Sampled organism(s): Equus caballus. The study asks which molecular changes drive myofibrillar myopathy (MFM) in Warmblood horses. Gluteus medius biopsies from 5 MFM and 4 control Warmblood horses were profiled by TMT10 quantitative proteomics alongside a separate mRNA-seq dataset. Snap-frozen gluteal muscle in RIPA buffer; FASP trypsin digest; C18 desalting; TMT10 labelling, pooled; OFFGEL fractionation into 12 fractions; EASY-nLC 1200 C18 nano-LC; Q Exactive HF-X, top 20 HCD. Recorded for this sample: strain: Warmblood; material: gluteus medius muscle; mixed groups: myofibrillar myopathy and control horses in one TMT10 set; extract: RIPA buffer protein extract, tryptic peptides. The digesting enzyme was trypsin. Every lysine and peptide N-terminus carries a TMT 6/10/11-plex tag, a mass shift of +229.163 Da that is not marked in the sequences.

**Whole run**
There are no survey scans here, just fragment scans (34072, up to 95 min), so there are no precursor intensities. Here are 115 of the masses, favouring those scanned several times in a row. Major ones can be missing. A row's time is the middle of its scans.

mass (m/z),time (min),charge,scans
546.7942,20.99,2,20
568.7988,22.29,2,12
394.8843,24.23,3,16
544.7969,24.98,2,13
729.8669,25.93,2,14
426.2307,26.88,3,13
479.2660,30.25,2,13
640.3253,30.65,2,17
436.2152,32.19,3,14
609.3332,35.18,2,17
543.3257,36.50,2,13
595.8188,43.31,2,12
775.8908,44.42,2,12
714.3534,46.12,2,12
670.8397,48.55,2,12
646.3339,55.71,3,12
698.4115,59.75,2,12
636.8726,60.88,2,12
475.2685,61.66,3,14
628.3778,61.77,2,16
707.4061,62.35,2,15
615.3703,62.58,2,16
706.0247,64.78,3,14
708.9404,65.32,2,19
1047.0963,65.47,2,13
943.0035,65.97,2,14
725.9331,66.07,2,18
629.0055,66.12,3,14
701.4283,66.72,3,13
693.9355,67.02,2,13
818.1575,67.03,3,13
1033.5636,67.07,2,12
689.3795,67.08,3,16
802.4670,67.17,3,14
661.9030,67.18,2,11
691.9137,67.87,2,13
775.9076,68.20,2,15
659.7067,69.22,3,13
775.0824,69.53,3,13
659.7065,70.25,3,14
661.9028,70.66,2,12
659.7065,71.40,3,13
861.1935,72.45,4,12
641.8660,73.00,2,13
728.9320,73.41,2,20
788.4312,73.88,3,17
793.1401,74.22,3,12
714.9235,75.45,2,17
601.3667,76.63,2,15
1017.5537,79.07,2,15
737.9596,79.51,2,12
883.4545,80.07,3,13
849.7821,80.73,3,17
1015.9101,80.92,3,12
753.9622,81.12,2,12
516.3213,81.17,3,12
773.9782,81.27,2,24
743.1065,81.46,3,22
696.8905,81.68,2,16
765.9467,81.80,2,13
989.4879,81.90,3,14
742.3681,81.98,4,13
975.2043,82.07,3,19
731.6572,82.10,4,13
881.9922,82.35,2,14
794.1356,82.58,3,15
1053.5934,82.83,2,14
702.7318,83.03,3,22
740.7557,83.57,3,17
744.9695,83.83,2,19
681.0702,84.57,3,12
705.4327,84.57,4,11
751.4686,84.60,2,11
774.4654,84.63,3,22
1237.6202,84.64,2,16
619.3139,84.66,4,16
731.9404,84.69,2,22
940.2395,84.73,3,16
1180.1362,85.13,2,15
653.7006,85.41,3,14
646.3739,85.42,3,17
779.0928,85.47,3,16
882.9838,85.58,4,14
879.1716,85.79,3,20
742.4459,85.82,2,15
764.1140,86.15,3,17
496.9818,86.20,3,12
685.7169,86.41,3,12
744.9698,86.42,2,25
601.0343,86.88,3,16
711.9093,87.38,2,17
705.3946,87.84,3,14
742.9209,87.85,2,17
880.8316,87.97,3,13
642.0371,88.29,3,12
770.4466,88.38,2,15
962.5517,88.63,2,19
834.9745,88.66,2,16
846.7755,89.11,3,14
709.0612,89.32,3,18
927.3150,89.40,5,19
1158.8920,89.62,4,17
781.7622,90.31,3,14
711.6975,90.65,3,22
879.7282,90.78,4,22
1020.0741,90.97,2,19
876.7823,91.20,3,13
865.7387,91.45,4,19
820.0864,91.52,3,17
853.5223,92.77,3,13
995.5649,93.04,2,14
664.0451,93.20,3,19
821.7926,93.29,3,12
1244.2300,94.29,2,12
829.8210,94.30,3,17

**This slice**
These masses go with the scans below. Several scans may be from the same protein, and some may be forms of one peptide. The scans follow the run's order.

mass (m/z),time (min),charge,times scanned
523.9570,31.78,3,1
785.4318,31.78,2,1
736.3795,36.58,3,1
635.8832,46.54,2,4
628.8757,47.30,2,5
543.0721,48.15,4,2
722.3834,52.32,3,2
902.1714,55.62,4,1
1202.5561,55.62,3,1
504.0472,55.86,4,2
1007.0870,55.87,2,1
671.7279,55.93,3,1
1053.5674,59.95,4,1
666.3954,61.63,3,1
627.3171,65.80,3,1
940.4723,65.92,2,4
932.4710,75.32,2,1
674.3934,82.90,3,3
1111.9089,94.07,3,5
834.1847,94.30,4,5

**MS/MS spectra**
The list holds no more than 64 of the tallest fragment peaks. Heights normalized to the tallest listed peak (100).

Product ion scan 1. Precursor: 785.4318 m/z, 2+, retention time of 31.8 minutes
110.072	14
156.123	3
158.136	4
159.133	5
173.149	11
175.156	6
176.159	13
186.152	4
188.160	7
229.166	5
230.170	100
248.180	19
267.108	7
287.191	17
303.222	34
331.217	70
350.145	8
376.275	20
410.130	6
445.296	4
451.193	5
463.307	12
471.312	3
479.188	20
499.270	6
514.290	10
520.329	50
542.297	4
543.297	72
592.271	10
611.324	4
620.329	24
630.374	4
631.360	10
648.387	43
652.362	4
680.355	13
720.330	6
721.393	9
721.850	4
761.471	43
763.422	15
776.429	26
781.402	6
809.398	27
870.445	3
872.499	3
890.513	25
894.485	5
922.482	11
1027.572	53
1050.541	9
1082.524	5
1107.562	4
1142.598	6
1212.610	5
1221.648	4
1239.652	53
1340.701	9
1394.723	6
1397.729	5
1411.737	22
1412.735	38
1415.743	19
Peak labels: 110.072 is imm H, 230.170 is cleaved tag, 267.108 is internal HE, 303.222 is a1, 331.217 is b1, 350.145 is internal PDH, 376.275 is y1, 445.296 is y2-H2O, 463.307 is y2, 479.188 is internal PDHE, 514.290 is y7^2+, 520.329 is y3, 543.297 is b3, 592.271 is internal PDHEI, 611.324 is y9-H2O^2+, 620.329 is y9^2+, 630.374 is y4-H2O, 631.360 is y4-NH3, 648.387 is y4, 652.362 is a4, 680.355 is b4, 720.330 is internal PDHEIQ, 761.471 is y5, 776.429 is parent-H2O^2+, 781.402 is a5, 809.398 is b5, 872.499 is y6-H2O, 890.513 is y6, 894.485 is a6, 922.482 is b6, 1027.572 is y7, 1050.541 is b7, 1107.562 is b8, 1142.598 is y8, 1221.648 is y9-H2O, 1239.652 is y9
Interpretation: TPDHEIQGSK, high, 99%

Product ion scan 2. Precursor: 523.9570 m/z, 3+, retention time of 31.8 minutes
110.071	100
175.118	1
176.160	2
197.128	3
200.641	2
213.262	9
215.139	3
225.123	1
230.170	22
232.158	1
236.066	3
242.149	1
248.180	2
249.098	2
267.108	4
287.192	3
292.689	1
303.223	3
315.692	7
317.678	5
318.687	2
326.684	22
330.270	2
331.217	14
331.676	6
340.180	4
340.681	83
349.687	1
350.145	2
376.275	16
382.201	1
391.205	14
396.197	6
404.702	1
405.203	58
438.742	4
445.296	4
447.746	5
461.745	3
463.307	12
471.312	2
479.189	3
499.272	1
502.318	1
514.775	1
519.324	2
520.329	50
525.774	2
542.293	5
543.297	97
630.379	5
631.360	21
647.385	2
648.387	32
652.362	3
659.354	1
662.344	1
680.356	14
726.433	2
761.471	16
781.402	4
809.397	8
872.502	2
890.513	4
The same neutral mass as scan 1, in a different charge state and at about the same time. Shared peaks include scan 1's b4, b5, y1, y2, y3, y4, y5 and y6.
Peak labels: 110.071 is imm H, 230.170 is cleaved tag, 232.158 is y2^2+, 242.149 is internal IQ, 249.098 is internal HE-H2O, 267.108 is internal HE, 303.223 is a1, 315.692 is y4-H2O^2+, 331.217 is b1, 331.676 is b4-H2O^2+, 340.681 is b4^2+, 350.145 is internal PDH, 376.275 is y1, 396.197 is b5-H2O^2+, 405.203 is b5^2+, 445.296 is y2-H2O, 461.745 is b6^2+, 463.307 is y2, 479.189 is internal PDHE, 502.318 is y3-H2O, 520.329 is y3, 525.774 is b7^2+, 543.297 is b3, 630.379 is y4-H2O, 631.360 is y4-NH3, 648.387 is y4, 652.362 is a4, 662.344 is b4-H2O, 680.356 is b4, 761.471 is y5, 781.402 is a5, 809.397 is b5, 872.502 is y6-H2O, 890.513 is y6
Interpretation: TPDHEIQGSK, high, 99%

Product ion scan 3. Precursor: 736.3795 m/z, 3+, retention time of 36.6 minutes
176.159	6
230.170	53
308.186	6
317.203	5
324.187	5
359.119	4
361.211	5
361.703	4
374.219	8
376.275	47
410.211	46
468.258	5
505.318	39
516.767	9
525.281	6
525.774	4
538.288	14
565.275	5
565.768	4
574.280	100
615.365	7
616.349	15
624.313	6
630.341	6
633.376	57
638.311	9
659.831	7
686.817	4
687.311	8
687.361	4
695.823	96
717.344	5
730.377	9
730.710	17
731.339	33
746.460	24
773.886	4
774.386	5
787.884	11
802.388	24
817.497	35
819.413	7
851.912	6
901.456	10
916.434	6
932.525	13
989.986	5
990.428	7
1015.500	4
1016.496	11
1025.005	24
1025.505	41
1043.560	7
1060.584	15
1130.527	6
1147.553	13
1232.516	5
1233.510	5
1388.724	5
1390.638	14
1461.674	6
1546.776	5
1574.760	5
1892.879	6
Peak labels: 230.170 is cleaved tag, 308.186 is y3-H2O^2+, 317.203 is b1, 324.187 is b4^2+, 359.119 is internal DQD, 376.275 is y1, 410.211 is b6^2+, 505.318 is y2, 516.767 is b8^2+, 565.275 is b9-H2O^2+, 565.768 is b9-NH3^2+, 574.280 is b9^2+, 615.365 is y3-H2O, 616.349 is y3-NH3, 630.341 is b4-NH3, 633.376 is y3, 638.311 is b10^2+, 686.817 is b11-H2O^2+, 687.311 is b11-NH3^2+, 687.361 is b5-NH3, 695.823 is b11^2+, 730.377 is parent-H2O^3+, 730.710 is parent-NH3^3+, 731.339 is b12^2+, 746.460 is y4, 787.884 is b13^2+, 802.388 is b6-NH3, 817.497 is y5, 819.413 is b6, 851.912 is b14^2+, 901.456 is b7-NH3, 916.434 is b15^2+, 932.525 is y6, 1015.500 is b8-NH3, 1043.560 is y7-NH3, 1060.584 is y7, 1130.527 is b9-NH3, 1147.553 is b9, 1388.724 is y10, 1390.638 is b11, 1461.674 is b12, 1574.760 is b13
Interpretation: SSSRGDVNDQDAIQEK, high, 99%

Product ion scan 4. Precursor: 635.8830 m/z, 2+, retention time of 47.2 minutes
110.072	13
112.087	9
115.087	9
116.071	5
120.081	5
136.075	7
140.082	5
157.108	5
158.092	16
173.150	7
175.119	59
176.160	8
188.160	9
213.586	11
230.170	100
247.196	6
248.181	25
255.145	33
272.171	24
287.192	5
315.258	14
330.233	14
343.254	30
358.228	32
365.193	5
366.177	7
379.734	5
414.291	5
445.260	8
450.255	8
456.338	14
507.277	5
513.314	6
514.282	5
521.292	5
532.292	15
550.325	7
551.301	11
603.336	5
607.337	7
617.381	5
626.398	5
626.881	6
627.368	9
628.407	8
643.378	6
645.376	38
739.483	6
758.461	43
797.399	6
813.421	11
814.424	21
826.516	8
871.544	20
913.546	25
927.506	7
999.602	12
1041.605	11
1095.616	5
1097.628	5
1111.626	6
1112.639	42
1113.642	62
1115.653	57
Peak labels: 112.087 is imm R-NH3, 157.108 is y1-H2O, 158.092 is y1-NH3, 175.119 is y1, 230.170 is cleaved tag, 255.145 is y2-NH3, 272.171 is y2, 330.233 is a1, 358.228 is b1, 445.260 is b2, 513.314 is y4, 514.282 is b3-H2O, 532.292 is b3, 617.381 is a4, 626.398 is y5, 626.881 is parent-H2O^2+, 627.368 is parent-NH3^2+, 645.376 is b4, 739.483 is y6, 758.461 is b5, 826.516 is y7, 871.544 is b6, 913.546 is y8, 999.602 is b7
Interpretation: QSSIIIQPR, high, 99%

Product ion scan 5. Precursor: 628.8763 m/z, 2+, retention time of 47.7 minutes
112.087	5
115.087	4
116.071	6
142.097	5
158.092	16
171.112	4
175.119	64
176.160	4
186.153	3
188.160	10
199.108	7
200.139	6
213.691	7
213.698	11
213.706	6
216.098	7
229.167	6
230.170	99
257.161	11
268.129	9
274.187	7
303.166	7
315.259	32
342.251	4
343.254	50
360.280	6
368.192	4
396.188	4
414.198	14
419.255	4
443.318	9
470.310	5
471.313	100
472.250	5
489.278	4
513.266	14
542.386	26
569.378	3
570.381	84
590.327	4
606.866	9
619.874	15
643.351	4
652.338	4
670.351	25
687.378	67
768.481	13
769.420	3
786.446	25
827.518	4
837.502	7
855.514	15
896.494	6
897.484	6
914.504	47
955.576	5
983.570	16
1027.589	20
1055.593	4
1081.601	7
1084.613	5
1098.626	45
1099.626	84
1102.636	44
Peak labels: 112.087 is imm R-NH3, 158.092 is y1-NH3, 171.112 is internal PT-CO, 175.119 is y1, 199.108 is internal PT, 216.098 is internal SQ, 230.170 is cleaved tag, 257.161 is y2-NH3, 274.187 is y2, 315.259 is a1, 343.254 is b1, 414.198 is internal PTSQ, 443.318 is a2, 471.313 is b2, 472.250 is y4-NH3, 489.278 is y4, 513.266 is internal PTSQV, 542.386 is a3, 570.381 is b3, 590.327 is y5, 619.874 is parent-H2O^2+, 670.351 is y6-NH3, 687.378 is y6, 768.481 is b5, 769.420 is y7-NH3, 786.446 is y7, 827.518 is a6, 837.502 is b6-H2O, 855.514 is b6, 896.494 is y8-H2O, 897.484 is y8-NH3, 914.504 is y8, 955.576 is a7, 983.570 is b7
Interpretation: LQVPTSQVR, high, 99%

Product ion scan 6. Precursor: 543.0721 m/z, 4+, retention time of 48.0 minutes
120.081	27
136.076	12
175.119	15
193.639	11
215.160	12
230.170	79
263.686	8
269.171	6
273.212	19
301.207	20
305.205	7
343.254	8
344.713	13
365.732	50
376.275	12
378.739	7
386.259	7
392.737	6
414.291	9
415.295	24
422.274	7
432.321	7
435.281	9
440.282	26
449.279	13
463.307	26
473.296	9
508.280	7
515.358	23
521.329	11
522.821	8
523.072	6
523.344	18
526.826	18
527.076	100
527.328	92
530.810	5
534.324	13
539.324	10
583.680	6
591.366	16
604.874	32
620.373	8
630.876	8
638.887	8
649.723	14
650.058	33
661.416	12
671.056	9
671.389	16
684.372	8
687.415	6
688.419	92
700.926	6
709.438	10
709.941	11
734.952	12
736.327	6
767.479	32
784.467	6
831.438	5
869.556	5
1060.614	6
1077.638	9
Peak labels: 120.081 is imm F, 136.076 is imm Y, 193.639 is b1^2+, 230.170 is cleaved tag, 269.171 is b3-NH3^2+, 344.713 is y4^2+, 376.275 is y1, 440.282 is b2-NH3, 463.307 is y2, 523.344 is y5^2+, 527.076 is parent-CH4SO^4+, 527.328 is parent-CH4SO^4+ 13C, 591.366 is y3, 604.874 is y6^2+, 661.416 is y7^2+, 671.389 is y4-NH3, 684.372 is b4-NH3, 688.419 is y4, 734.952 is y8^2+, 784.467 is b5-CH4SO, 831.438 is b5-NH3, 1060.614 is b7-CH4SO
Interpretation: RAPM(ox)FIYKPQSK, high, 99%

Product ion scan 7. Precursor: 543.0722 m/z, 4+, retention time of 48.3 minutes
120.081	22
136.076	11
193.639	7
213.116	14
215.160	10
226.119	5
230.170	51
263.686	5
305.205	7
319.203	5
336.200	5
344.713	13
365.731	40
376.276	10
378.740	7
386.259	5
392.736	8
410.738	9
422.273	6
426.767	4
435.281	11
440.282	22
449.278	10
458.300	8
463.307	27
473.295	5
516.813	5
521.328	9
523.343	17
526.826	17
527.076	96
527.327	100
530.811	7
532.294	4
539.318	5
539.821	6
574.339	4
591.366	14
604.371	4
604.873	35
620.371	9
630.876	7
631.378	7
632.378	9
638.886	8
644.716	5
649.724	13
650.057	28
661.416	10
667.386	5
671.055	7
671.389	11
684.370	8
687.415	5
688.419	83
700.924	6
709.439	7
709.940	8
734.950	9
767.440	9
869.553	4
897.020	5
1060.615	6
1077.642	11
Same precursor as scan 6 and at about the same time. Recurring here: scan 6's y2, y3, y4, y4^2+, y5^2+, y6^2+, y7^2+ and y8^2+.
Peak labels: 120.081 is imm F, 136.076 is imm Y, 193.639 is b1^2+, 230.170 is cleaved tag, 336.200 is y4-NH3^2+, 344.713 is y4^2+, 376.276 is y1, 440.282 is b2-NH3, 463.307 is y2, 523.343 is y5^2+, 527.076 is parent-CH4SO^4+, 527.327 is parent-CH4SO^4+ 13C, 539.318 is y9^3+, 574.339 is y3-NH3, 591.366 is y3, 604.873 is y6^2+, 661.416 is y7^2+, 671.389 is y4-NH3, 684.370 is b4-NH3, 688.419 is y4, 734.950 is y8^2+, 1060.615 is b7-CH4SO
Interpretation: RAPM(ox)FIYKPQSK, high, 99%

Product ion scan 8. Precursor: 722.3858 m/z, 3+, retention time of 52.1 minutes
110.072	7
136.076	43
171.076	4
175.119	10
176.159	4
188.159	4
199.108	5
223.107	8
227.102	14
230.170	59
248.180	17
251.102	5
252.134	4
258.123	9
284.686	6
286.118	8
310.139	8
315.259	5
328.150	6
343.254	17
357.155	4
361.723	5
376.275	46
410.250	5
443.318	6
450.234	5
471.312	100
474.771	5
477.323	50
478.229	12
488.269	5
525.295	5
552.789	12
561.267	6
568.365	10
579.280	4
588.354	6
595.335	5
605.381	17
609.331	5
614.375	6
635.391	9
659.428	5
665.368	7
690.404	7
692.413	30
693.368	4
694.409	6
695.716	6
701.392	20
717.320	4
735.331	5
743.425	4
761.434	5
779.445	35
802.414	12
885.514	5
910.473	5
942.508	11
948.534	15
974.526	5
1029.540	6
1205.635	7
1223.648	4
Peak labels: 136.076 is imm Y, 199.108 is internal PE-CO, 223.107 is internal SY-CO, 227.102 is internal PE, 230.170 is cleaved tag, 251.102 is internal SY, 252.134 is internal PPG, 310.139 is internal PET-H2O, 315.259 is a1, 328.150 is internal PET, 343.254 is b1, 376.275 is y1, 443.318 is a2, 471.312 is b2, 477.323 is y2, 478.229 is internal PPGPE, 568.365 is b3, 579.280 is internal PPGPET, 588.354 is y3-NH3, 605.381 is y3, 692.413 is y4, 761.434 is y5-H2O, 779.445 is y5, 942.508 is y6, 948.534 is b7, 1029.540 is y7, 1205.635 is b10-H2O, 1223.648 is b10
Interpretation: LQPPGPETSSYSSQTK, high, 99%

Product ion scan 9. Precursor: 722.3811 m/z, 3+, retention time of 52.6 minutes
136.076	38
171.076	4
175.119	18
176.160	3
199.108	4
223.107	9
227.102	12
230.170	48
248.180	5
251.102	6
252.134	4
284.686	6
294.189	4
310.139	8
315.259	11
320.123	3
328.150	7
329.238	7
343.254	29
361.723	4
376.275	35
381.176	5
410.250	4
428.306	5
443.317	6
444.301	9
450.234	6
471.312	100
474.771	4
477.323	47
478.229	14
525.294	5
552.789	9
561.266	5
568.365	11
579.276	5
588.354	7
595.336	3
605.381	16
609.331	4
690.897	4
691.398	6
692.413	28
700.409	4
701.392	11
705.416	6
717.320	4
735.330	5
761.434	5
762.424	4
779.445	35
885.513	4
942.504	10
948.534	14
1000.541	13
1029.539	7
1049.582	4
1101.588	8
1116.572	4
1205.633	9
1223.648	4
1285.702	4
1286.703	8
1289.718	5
Same precursor as scan 8. Recurring here: scan 8's b10, y1, y2, y3, y4, y5, y6 and y7.
Peak labels: 136.076 is imm Y, 199.108 is internal PE-CO, 223.107 is internal SY-CO, 227.102 is internal PE, 230.170 is cleaved tag, 251.102 is internal SY, 252.134 is internal PPG, 294.189 is y3-H2O^2+, 310.139 is internal PET-H2O, 315.259 is a1, 328.150 is internal PET, 343.254 is b1, 376.275 is y1, 381.176 is internal PGPE, 443.317 is a2, 471.312 is b2, 477.323 is y2, 478.229 is internal PPGPE, 568.365 is b3, 579.276 is internal PPGPET, 588.354 is y3-NH3, 605.381 is y3, 692.413 is y4, 705.416 is b5-NH3, 761.434 is y5-H2O, 762.424 is y5-NH3, 779.445 is y5, 942.504 is y6, 948.534 is b7, 1029.539 is y7, 1049.582 is b8, 1116.572 is y8, 1205.633 is b10-H2O, 1223.648 is b10
Interpretation: LQPPGPETSSYSSQTK, high, 99%

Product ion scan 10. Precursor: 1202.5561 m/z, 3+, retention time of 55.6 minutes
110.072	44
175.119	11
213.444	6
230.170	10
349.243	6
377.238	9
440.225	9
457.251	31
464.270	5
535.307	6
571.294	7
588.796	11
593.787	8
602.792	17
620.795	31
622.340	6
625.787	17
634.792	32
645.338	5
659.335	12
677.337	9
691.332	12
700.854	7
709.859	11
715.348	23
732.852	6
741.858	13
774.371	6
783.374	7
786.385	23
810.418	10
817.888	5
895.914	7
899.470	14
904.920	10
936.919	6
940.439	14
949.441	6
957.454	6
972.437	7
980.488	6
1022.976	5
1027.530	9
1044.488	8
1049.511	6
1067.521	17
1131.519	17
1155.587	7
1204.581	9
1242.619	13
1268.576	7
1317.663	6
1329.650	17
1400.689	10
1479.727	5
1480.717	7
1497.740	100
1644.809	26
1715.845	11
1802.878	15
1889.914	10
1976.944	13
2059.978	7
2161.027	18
Peak labels: 110.072 is imm H, 175.119 is y1, 230.170 is cleaved tag, 349.243 is a1, 377.238 is b1, 440.225 is y4-NH3, 457.251 is y4, 464.270 is b2, 535.307 is b3, 571.294 is y5, 622.340 is b4, 625.787 is b10-H2O^2+, 634.792 is b10^2+, 691.332 is b11^2+, 700.854 is y14^2+, 715.348 is y7, 732.852 is b12-H2O^2+, 741.858 is b12^2+, 786.385 is y8, 810.418 is b6, 899.470 is y9, 936.919 is b16-H2O^2+, 957.454 is b7, 972.437 is b17-H2O^2+, 980.488 is b8-CH4SO, 1027.530 is y10, 1044.488 is b8, 1067.521 is b9-CH4SO, 1131.519 is b9, 1155.587 is y11, 1204.581 is b10-CH4SO, 1242.619 is y12, 1268.576 is b10, 1317.663 is b11-CH4SO, 1329.650 is y13, 1400.689 is y14, 1479.727 is y15-H2O, 1480.717 is y15-NH3, 1497.740 is y15, 1644.809 is y16, 1715.845 is y17, 1802.878 is y18, 1889.914 is y19, 1976.944 is y20, 2059.978 is y21-CH4SO, 2161.027 is y22-CH4SO
Interpretation: FSASSTM(ox)SSHITM(ox)SSSAFPASSQQLAGSNPGQR, high, 99%

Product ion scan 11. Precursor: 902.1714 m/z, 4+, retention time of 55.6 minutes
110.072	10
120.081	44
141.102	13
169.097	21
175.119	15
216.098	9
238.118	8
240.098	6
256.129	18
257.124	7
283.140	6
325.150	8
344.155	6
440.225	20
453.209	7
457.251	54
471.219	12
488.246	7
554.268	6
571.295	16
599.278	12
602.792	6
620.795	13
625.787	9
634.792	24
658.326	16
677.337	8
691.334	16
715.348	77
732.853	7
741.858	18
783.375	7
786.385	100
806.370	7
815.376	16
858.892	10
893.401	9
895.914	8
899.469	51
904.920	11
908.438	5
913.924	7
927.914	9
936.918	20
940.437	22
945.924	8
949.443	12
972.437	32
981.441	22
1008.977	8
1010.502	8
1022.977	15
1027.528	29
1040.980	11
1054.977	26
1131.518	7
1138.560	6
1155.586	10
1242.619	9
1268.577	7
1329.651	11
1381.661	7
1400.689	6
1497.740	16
The same neutral mass as scan 10, in a different charge state and at about the same time. Recurring here: that scan's y8, y9, y10, y11, y12, y13, y14 and y15.
Peak labels: 110.072 is imm H, 120.081 is imm F, 141.102 is internal PA-CO, 169.097 is internal PA, 175.119 is y1, 216.098 is internal SQ, 238.118 is internal PAS-H2O, 256.129 is internal PAS, 257.124 is internal QQ, 283.140 is internal PGQ, 344.155 is internal SQQ, 440.225 is y4-NH3, 457.251 is y4, 471.219 is internal PASSQ, 554.268 is y5-NH3, 571.295 is y5, 599.278 is internal PASSQQ, 625.787 is b10-H2O^2+, 634.792 is b10^2+, 658.326 is y6, 691.334 is b11^2+, 715.348 is y7, 732.853 is b12-H2O^2+, 741.858 is b12^2+, 786.385 is y8, 806.370 is b13-H2O^2+, 815.376 is b13^2+, 858.892 is b14^2+, 893.401 is b15-H2O^2+, 899.469 is y9, 936.918 is b16-H2O^2+, 945.924 is b16^2+, 972.437 is b17-H2O^2+, 981.441 is b17^2+, 1010.502 is y10-NH3, 1027.528 is y10, 1054.977 is b18^2+, 1131.518 is b9, 1138.560 is y11-NH3, 1155.586 is y11, 1242.619 is y12, 1268.577 is b10, 1329.651 is y13, 1381.661 is b11, 1400.689 is y14, 1497.740 is y15
Interpretation: FSASSTM(ox)SSHITM(ox)SSSAFPASSQQLAGSNPGQR, high, 99%

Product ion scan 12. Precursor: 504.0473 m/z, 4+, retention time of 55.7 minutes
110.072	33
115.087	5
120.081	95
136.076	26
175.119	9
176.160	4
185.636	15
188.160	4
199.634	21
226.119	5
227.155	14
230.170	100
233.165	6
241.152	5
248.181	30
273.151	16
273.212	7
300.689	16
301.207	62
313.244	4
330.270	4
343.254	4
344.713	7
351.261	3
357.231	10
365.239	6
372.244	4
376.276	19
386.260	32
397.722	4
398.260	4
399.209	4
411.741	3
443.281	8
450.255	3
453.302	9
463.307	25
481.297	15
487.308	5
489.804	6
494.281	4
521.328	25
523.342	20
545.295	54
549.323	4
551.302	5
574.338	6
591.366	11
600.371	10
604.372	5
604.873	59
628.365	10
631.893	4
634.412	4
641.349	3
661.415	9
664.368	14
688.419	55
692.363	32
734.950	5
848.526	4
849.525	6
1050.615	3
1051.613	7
Compared with scan 6, this peptide measures about 156.10 Da lighter. Recurring here: that scan's y2, y3, y4, y4^2+, y5^2+, y6^2+, y7^2+ and y8^2+.
Peak labels: 120.081 is imm F, 136.076 is imm Y, 226.119 is internal PQ, 230.170 is cleaved tag, 273.212 is a1, 301.207 is b1, 344.713 is y4^2+, 376.276 is y1, 398.260 is b2, 463.307 is y2, 481.297 is b3-CH4SO, 521.328 is internal YK, 523.342 is y5^2+, 545.295 is b3, 574.338 is y3-NH3, 591.366 is y3, 604.873 is y6^2+, 628.365 is b4-CH4SO, 634.412 is internal IYK, 661.415 is y7^2+, 664.368 is a4, 688.419 is y4, 692.363 is b4, 734.950 is y8^2+
Interpretation: APM(ox)FIYKPQSK, high, 99%

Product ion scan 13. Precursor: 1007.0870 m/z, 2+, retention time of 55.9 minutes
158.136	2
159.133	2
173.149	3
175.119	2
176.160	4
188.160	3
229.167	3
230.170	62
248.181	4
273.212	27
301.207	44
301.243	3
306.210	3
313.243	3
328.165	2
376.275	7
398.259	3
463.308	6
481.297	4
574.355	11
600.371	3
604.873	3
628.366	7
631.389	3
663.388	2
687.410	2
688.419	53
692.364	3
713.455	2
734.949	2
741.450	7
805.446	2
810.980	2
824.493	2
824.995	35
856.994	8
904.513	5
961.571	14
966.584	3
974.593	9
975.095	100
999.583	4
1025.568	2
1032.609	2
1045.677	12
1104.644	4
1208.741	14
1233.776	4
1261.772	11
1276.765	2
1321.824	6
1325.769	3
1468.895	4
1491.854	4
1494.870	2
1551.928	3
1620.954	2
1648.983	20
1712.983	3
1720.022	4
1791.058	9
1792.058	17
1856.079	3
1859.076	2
The same neutral mass as scan 12, in a different charge state and at about the same time. Recurring here: that scan's b1, b2, b4, y1, y2, y4, y6^2+ and y8^2+.
Peak labels: 230.170 is cleaved tag, 273.212 is a1, 301.207 is b1, 376.275 is y1, 398.259 is b2, 463.308 is y2, 481.297 is b3-CH4SO, 604.873 is y6^2+, 628.366 is b4-CH4SO, 663.388 is b7^2+, 688.419 is y4, 692.364 is b4, 734.949 is y8^2+, 741.450 is b5-CH4SO, 805.446 is b5, 824.995 is y10-CH4SO^2+, 856.994 is y10^2+, 904.513 is b6-CH4SO, 975.095 is parent-CH4SO^2+, 1025.568 is internal PM(ox)FIYK, 1045.677 is y5, 1208.741 is y6, 1261.772 is b7-CH4SO, 1321.824 is y7, 1325.769 is b7, 1468.895 is y8, 1551.928 is y9-CH4SO, 1648.983 is y10-CH4SO, 1712.983 is y10
Interpretation: APM(ox)FIYKPQSK, high, 99%

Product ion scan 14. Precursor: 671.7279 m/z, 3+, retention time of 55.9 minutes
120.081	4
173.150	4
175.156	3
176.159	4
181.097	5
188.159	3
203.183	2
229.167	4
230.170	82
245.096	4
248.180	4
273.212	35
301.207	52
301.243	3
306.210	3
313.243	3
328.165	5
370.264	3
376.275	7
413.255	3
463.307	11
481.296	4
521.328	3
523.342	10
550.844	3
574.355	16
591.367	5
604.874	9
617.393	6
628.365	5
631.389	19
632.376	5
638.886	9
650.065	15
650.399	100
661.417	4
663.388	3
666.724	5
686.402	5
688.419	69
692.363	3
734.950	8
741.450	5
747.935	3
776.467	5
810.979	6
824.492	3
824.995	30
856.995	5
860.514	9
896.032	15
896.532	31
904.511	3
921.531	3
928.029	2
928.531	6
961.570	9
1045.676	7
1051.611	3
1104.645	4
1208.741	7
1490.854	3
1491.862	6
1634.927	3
Same neutral mass as scan 12, at another charge and at about the same time. Recurring here: scan 12's y1, y2, y3, y4, y5^2+, y6^2+, y7^2+ and y8^2+.
Peak labels: 120.081 is imm F, 230.170 is cleaved tag, 273.212 is a1, 301.207 is b1, 370.264 is a2, 376.275 is y1, 463.307 is y2, 481.296 is b3-CH4SO, 523.342 is y5^2+, 591.367 is y3, 604.874 is y6^2+, 628.365 is b4-CH4SO, 650.399 is parent-CH4SO^3+, 661.417 is y7^2+, 663.388 is b7^2+, 688.419 is y4, 692.363 is b4, 734.950 is y8^2+, 741.450 is b5-CH4SO, 824.995 is y10-CH4SO^2+, 856.995 is y10^2+, 904.511 is b6-CH4SO, 1045.676 is y5, 1208.741 is y6
Interpretation: APM(ox)FIYKPQSK, high, 99%

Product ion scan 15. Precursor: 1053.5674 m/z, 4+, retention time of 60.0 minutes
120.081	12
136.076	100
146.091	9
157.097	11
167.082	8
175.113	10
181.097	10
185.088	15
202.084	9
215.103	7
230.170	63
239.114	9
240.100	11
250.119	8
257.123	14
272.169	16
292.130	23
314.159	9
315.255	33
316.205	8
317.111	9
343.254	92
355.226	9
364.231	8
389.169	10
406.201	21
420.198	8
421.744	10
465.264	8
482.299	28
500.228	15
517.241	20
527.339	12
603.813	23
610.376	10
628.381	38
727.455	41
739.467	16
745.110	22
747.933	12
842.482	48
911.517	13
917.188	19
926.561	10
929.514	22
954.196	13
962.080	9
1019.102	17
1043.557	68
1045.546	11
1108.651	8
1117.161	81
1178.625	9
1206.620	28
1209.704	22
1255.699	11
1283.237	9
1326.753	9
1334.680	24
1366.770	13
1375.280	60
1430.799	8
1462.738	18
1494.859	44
Peak labels: 120.081 is imm F, 136.076 is imm Y, 202.084 is internal SN, 215.103 is internal VD, 230.170 is cleaved tag, 257.123 is internal QQ, 272.169 is y2, 292.130 is internal YQ, 315.255 is a1, 317.111 is internal DSN, 343.254 is b1, 517.241 is internal YQQP, 527.339 is b3, 610.376 is b4-H2O, 628.381 is b4, 727.455 is b5, 739.467 is internal PVNAK, 745.110 is y17^3+, 747.933 is y12^2+, 842.482 is b6, 917.188 is y22^3+, 926.561 is y13^2+, 929.514 is b7, 962.080 is y14^2+, 1019.102 is y15^2+, 1043.557 is b8, 1108.651 is y17-NH3^2+, 1117.161 is y17^2+, 1178.625 is a9, 1206.620 is b9, 1209.704 is y19^2+, 1283.237 is y20^2+, 1326.753 is y21^2+, 1334.680 is b10, 1366.770 is y22-NH3^2+, 1375.280 is y22^2+, 1430.799 is y23-NH3^2+, 1462.738 is b11, 1494.859 is y12
Interpretation: IPSTVDSNYQQPSFGQPVNAKPSQSANAKPIPR, high, 99%

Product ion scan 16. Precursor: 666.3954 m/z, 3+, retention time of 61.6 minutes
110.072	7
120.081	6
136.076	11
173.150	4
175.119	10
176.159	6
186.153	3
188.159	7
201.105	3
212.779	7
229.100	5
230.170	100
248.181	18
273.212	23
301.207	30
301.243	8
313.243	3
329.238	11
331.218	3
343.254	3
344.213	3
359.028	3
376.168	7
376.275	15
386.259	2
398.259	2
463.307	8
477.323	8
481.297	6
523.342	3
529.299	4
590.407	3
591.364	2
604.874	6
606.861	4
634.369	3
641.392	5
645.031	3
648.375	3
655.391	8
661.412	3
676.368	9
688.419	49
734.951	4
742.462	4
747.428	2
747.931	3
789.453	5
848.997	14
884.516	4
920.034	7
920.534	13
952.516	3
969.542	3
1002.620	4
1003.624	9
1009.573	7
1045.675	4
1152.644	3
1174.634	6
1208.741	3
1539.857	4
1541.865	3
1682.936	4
Against scan 13, the neutral mass is about 16.00 Da lighter. Recurring here: that scan's b2, y1, y2, y4, y5, y6, y6^2+ and y8^2+. Moved by the same mass, divided by the ion's charge: that scan's b4 to 676.368, b5 to 789.453, b7^2+ to 655.391, y10^2+ to 848.997.
Peak labels: 120.081 is imm F, 136.076 is imm Y, 230.170 is cleaved tag, 273.212 is a1, 301.207 is b1, 376.168 is internal PMF, 376.275 is y1, 398.259 is b2, 463.307 is y2, 523.342 is y5^2+, 529.299 is b3, 591.364 is y3, 604.874 is y6^2+, 648.375 is a4, 655.391 is b7^2+, 661.412 is y7^2+, 676.368 is b4, 688.419 is y4, 734.951 is y8^2+, 789.453 is b5, 848.997 is y10^2+, 952.516 is b6, 1009.573 is internal PMFIYK, 1045.675 is y5, 1208.741 is y6
Interpretation: APMFIYKPQSK, high, 99%

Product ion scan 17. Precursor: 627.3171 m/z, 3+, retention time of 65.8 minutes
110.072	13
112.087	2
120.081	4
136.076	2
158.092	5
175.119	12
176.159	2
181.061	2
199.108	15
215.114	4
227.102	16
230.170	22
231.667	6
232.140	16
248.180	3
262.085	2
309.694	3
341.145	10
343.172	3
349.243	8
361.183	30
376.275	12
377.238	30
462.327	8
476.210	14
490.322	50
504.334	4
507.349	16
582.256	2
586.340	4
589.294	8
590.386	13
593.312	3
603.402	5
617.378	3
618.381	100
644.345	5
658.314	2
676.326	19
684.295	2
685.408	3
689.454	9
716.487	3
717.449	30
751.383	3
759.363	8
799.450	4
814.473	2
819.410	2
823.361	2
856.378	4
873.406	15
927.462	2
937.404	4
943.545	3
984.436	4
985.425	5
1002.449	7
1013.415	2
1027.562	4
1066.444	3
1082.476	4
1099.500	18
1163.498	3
Peak labels: 112.087 is imm R-NH3, 120.081 is imm F, 158.092 is y1-NH3, 175.119 is y1, 199.108 is internal PE-CO, 215.114 is y2-NH3, 227.102 is internal PE, 230.170 is cleaved tag, 232.140 is y2, 262.085 is internal NM(ox), 341.145 is internal PEN, 343.172 is y3-H2O, 349.243 is a1, 361.183 is y3, 377.238 is b1, 462.327 is a2, 476.210 is y4, 490.322 is b2, 582.256 is y10^2+, 589.294 is y5, 590.386 is a3, 618.381 is b3, 658.314 is y6-H2O, 676.326 is y6, 689.454 is a4, 717.449 is b4, 759.363 is y7-CH4SO, 823.361 is y7, 873.406 is y8-CH4SO, 937.404 is y8, 943.545 is b6, 1002.449 is y9-CH4SO, 1066.444 is y9, 1099.500 is y10-CH4SO, 1163.498 is y10
Interpretation: FIQVPENM(ox)SIDEGR, high, 99%
Probable co-eluting peptide: DLQVNVEHLVQK [z=3] - 376.275 is y1, 504.334 is y2, 586.340 is b3, 603.402 is y3, 685.408 is b4, 716.487 is y4, 799.450 is b5, 1027.562 is b7

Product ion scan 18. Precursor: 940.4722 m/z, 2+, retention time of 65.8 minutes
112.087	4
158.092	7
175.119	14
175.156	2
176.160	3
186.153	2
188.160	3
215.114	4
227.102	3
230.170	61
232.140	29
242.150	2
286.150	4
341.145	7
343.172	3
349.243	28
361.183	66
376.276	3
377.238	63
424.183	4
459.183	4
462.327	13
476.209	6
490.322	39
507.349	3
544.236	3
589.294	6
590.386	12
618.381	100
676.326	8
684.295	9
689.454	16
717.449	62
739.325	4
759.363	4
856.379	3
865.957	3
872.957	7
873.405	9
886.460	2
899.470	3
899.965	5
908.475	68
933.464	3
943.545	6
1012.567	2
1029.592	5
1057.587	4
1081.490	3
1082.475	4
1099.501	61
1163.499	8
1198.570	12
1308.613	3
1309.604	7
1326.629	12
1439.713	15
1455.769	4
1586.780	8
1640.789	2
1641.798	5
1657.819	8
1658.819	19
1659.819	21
Same neutral mass as scan 17, at another charge and at about the same time. The peaks in common include scan 17's b6, y1, y2, y3, y4, y5, y6 and y10.
Peak labels: 112.087 is imm R-NH3, 158.092 is y1-NH3, 175.119 is y1, 215.114 is y2-NH3, 227.102 is internal PE, 230.170 is cleaved tag, 232.140 is y2, 242.150 is internal IQ, 341.145 is internal PEN, 343.172 is y3-H2O, 349.243 is a1, 361.183 is y3, 377.238 is b1, 459.183 is y4-NH3, 462.327 is a2, 476.209 is y4, 490.322 is b2, 589.294 is y5, 590.386 is a3, 618.381 is b3, 676.326 is y6, 689.454 is a4, 717.449 is b4, 759.363 is y7-CH4SO, 873.405 is y8-CH4SO, 908.475 is parent-CH4SO^2+, 943.545 is b6, 1029.592 is a7, 1057.587 is b7, 1099.501 is y10-CH4SO, 1163.499 is y10, 1198.570 is y11-CH4SO, 1326.629 is y12-CH4SO, 1439.713 is y13-CH4SO, 1455.769 is b11-CH4SO
Interpretation: FIQVPENM(ox)SIDEGR, high, 99%

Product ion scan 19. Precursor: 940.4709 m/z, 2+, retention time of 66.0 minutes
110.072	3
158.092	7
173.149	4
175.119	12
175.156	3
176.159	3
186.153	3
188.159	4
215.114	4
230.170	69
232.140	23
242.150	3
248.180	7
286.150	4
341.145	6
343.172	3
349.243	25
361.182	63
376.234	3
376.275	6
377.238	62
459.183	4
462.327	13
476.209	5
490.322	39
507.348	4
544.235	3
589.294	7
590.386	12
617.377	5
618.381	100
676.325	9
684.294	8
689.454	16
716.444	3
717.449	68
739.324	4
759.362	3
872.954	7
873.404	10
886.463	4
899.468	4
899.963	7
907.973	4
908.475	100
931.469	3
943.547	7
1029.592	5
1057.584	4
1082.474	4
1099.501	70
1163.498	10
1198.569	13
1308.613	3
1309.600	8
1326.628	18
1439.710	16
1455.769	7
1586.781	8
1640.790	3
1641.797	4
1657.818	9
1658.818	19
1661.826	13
Same neutral mass as scan 17, in a different charge state and at about the same time. Recurring here: scan 17's b6, y1, y2, y3, y4, y5, y6 and y10.
Peak labels: 158.092 is y1-NH3, 175.119 is y1, 215.114 is y2-NH3, 230.170 is cleaved tag, 232.140 is y2, 242.150 is internal IQ, 341.145 is internal PEN, 343.172 is y3-H2O, 349.243 is a1, 361.182 is y3, 377.238 is b1, 459.183 is y4-NH3, 462.327 is a2, 476.209 is y4, 490.322 is b2, 589.294 is y5, 590.386 is a3, 618.381 is b3, 676.325 is y6, 689.454 is a4, 717.449 is b4, 759.362 is y7-CH4SO, 873.404 is y8-CH4SO, 908.475 is parent-CH4SO^2+, 931.469 is parent-H2O^2+, 943.547 is b6, 1029.592 is a7, 1057.584 is b7, 1099.501 is y10-CH4SO, 1163.498 is y10, 1198.569 is y11-CH4SO, 1326.628 is y12-CH4SO, 1439.710 is y13-CH4SO, 1455.769 is b11-CH4SO
Interpretation: FIQVPENM(ox)SIDEGR, high, 99%

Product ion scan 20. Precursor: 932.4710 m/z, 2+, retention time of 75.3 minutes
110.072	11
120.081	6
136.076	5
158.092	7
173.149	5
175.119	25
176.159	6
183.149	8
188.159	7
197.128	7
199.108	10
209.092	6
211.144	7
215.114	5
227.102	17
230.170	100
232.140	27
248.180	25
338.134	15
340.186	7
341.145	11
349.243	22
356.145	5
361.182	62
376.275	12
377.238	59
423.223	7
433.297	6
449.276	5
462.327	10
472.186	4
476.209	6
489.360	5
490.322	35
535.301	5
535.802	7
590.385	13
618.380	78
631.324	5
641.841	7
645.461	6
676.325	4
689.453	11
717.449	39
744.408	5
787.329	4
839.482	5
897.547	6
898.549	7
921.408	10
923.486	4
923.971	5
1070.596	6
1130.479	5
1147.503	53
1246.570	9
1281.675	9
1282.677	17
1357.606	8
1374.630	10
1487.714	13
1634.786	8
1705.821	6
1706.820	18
Compared with scan 19, this peptide measures about 16.00 Da lighter. Shared peaks include scan 19's b2, b3, b4, y1, y2, y3, y4 and y6. Shifted by that mass: scan 19's y10 to 1147.503.
Peak labels: 120.081 is imm F, 158.092 is y1-NH3, 175.119 is y1, 197.128 is internal VP, 199.108 is internal PE-CO, 209.092 is internal PE-H2O, 215.114 is y2-NH3, 227.102 is internal PE, 230.170 is cleaved tag, 232.140 is y2, 341.145 is internal PEN, 349.243 is a1, 361.182 is y3, 377.238 is b1, 462.327 is a2, 472.186 is internal PENM, 476.209 is y4, 490.322 is b2, 590.385 is a3, 618.380 is b3, 676.325 is y6, 689.453 is a4, 717.449 is b4, 921.408 is y8, 923.971 is parent-NH3^2+, 1130.479 is y10-NH3, 1147.503 is y10, 1246.570 is y11, 1357.606 is y12-NH3, 1374.630 is y12, 1487.714 is y13
Interpretation: FIQVPENMSIDEGR, high, 99%

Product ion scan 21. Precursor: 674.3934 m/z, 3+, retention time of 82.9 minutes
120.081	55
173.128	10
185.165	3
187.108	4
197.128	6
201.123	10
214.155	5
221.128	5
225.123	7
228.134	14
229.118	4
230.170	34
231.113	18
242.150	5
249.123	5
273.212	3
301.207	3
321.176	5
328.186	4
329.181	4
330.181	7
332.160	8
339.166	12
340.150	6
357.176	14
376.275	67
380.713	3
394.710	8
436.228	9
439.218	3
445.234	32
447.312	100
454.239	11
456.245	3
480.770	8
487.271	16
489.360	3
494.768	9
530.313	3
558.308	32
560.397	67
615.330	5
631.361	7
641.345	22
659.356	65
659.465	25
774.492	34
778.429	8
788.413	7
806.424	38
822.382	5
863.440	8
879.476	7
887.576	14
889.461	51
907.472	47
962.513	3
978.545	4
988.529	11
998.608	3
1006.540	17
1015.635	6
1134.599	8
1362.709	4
Peak labels: 120.081 is imm F, 173.128 is internal TV-CO, 201.123 is internal TV, 214.155 is internal QL-CO, 221.128 is internal TF-CO, 228.134 is internal VQ, 229.118 is internal LD, 230.170 is cleaved tag, 231.113 is internal TF-H2O, 242.150 is internal QL, 249.123 is internal TF, 273.212 is a1, 301.207 is b1, 328.186 is internal LDV, 329.181 is internal TVQ, 357.176 is internal QLD, 376.275 is y1, 447.312 is y2, 456.245 is internal VQLD, 487.271 is b3, 530.313 is a4, 558.308 is b4, 560.397 is y3, 631.361 is a5, 641.345 is b5-H2O, 659.356 is b5, 659.465 is y4, 774.492 is y5, 778.429 is a6, 788.413 is b6-H2O, 806.424 is b6, 879.476 is a7, 887.576 is y6, 889.461 is b7-H2O, 907.472 is b7, 978.545 is a8, 988.529 is b8-H2O, 998.608 is y7-NH3, 1006.540 is b8, 1015.635 is y7, 1134.599 is b9, 1362.709 is b11
Interpretation: AGEATFTVQLDVLAK, high, 99%

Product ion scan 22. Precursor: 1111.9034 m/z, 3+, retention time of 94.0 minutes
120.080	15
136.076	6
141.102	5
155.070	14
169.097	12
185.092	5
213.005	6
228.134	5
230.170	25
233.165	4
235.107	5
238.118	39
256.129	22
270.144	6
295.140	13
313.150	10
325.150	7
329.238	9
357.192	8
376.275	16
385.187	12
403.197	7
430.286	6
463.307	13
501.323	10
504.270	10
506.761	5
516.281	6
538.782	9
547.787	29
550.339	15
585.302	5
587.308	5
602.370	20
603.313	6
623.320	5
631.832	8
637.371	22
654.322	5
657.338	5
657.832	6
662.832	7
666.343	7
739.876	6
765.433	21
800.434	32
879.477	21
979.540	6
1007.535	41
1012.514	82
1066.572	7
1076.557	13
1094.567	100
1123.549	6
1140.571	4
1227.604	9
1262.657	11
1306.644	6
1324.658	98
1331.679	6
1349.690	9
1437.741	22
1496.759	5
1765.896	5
Peak labels: 120.080 is imm F, 136.076 is imm Y, 141.102 is internal PA-CO, 169.097 is internal PA, 185.092 is internal SP, 230.170 is cleaved tag, 235.107 is internal SF, 238.118 is internal SPA-H2O, 256.129 is internal SPA, 295.140 is internal QSP-H2O, 313.150 is internal QSP, 329.238 is b1, 376.275 is y1, 403.197 is internal PASF, 430.286 is b2, 463.307 is y2, 501.323 is b3, 506.761 is y7^2+, 516.281 is internal PASFL, 550.339 is y3, 602.370 is b4, 603.313 is internal PASFLS, 637.371 is y4, 654.322 is y10-NH3^2+, 662.832 is y10^2+, 765.433 is b5, 800.434 is y5, 879.477 is b6, 979.540 is a7, 1007.535 is b7, 1012.514 is y7, 1066.572 is a8, 1076.557 is b8-H2O, 1094.567 is b8, 1123.549 is y8-NH3, 1140.571 is y8, 1227.604 is y9, 1262.657 is b10, 1306.644 is y10-H2O, 1324.658 is y10, 1331.679 is b11-H2O, 1349.690 is b11, 1437.741 is y11, 1496.759 is b12, 1765.896 is b15-H2O
Interpretation: VTATYNQSPASFLSSILPSQPDYSSSK, high, 99%

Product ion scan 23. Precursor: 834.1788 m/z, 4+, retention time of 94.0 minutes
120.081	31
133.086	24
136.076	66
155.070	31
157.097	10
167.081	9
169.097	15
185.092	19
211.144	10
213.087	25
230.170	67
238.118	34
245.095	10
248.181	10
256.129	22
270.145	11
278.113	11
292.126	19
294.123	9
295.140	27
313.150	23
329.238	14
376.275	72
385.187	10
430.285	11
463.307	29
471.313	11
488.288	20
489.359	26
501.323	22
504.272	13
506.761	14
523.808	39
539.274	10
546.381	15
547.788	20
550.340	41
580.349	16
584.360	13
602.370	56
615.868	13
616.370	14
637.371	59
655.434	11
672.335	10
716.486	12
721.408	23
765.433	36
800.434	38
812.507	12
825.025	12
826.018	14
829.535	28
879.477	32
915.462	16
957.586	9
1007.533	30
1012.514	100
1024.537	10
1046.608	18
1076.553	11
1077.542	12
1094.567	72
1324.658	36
The same neutral mass as scan 22, at another charge and at about the same time. The peaks in common include scan 22's y1, y2, y3, y4, y5, y7, y7^2+ and y10.
Peak labels: 120.081 is imm F, 136.076 is imm Y, 157.097 is internal SP-CO, 167.081 is internal SP-H2O, 169.097 is internal PA, 185.092 is internal SP, 211.144 is internal LP, 213.087 is internal PD, 230.170 is cleaved tag, 238.118 is internal SPA-H2O, 256.129 is internal SPA, 278.113 is internal YN, 295.140 is internal QSP-H2O, 313.150 is internal QSP, 329.238 is b1, 376.275 is y1, 430.285 is b2, 463.307 is y2, 501.323 is b3, 506.761 is y7^2+, 550.340 is y3, 584.360 is b4-H2O, 602.370 is b4, 637.371 is y4, 765.433 is b5, 800.434 is y5, 879.477 is b6, 915.462 is y6, 1007.533 is b7, 1012.514 is y7, 1076.553 is b8-H2O, 1077.542 is b8-NH3, 1094.567 is b8, 1324.658 is y10
Interpretation: VTATYNQSPASFLSSILPSQPDYSSSK, high, 99%

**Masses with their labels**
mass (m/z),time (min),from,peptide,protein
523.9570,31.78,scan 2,TPDHEIQGSK,MYOT
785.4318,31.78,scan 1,TPDHEIQGSK,MYOT
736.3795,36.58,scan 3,SSSRGDVNDQDAIQEK,MYOT
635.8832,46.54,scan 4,QSSIIIQPR,MYOT
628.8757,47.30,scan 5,LQVPTSQVR,MYOT
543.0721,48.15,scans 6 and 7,RAPM(ox)FIYKPQSK,MYOT
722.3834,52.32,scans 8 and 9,LQPPGPETSSYSSQTK,MYOT
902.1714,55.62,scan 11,FSASSTM(ox)SSHITM(ox)SSSAFPASSQQLAGSNPGQR,MYOT
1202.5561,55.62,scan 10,FSASSTM(ox)SSHITM(ox)SSSAFPASSQQLAGSNPGQR,MYOT
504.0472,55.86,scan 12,APM(ox)FIYKPQSK,MYOT
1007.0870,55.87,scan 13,APM(ox)FIYKPQSK,MYOT
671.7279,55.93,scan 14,APM(ox)FIYKPQSK,MYOT
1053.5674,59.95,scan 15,IPSTVDSNYQQPSFGQPVNAKPSQSANAKPIPR,MYOT
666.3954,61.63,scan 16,APMFIYKPQSK,MYOT
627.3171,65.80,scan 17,FIQVPENM(ox)SIDEGR,MYOT
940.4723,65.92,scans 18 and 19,FIQVPENM(ox)SIDEGR,MYOT
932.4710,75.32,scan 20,FIQVPENMSIDEGR,MYOT
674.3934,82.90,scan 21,AGEATFTVQLDVLAK,MYOT
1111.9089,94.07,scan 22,VTATYNQSPASFLSSILPSQPDYSSSK,MYOT
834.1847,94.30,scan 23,VTATYNQSPASFLSSILPSQPDYSSSK,MYOT

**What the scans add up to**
- Scans 1, 2, 3, 4, 5, 6, 7, 8, 9, 10, 11, 12, 13, 14, 15, 16, 17, 18, 19, 20, 21, 22 and 23: 12 peptides of Myotilin (MYOT, A0A9L0SLA5). These scans cover residues 331-355, 362-464, 530-538, 541-556, 562-575, 639-653 and 657-668 of its 808 residues.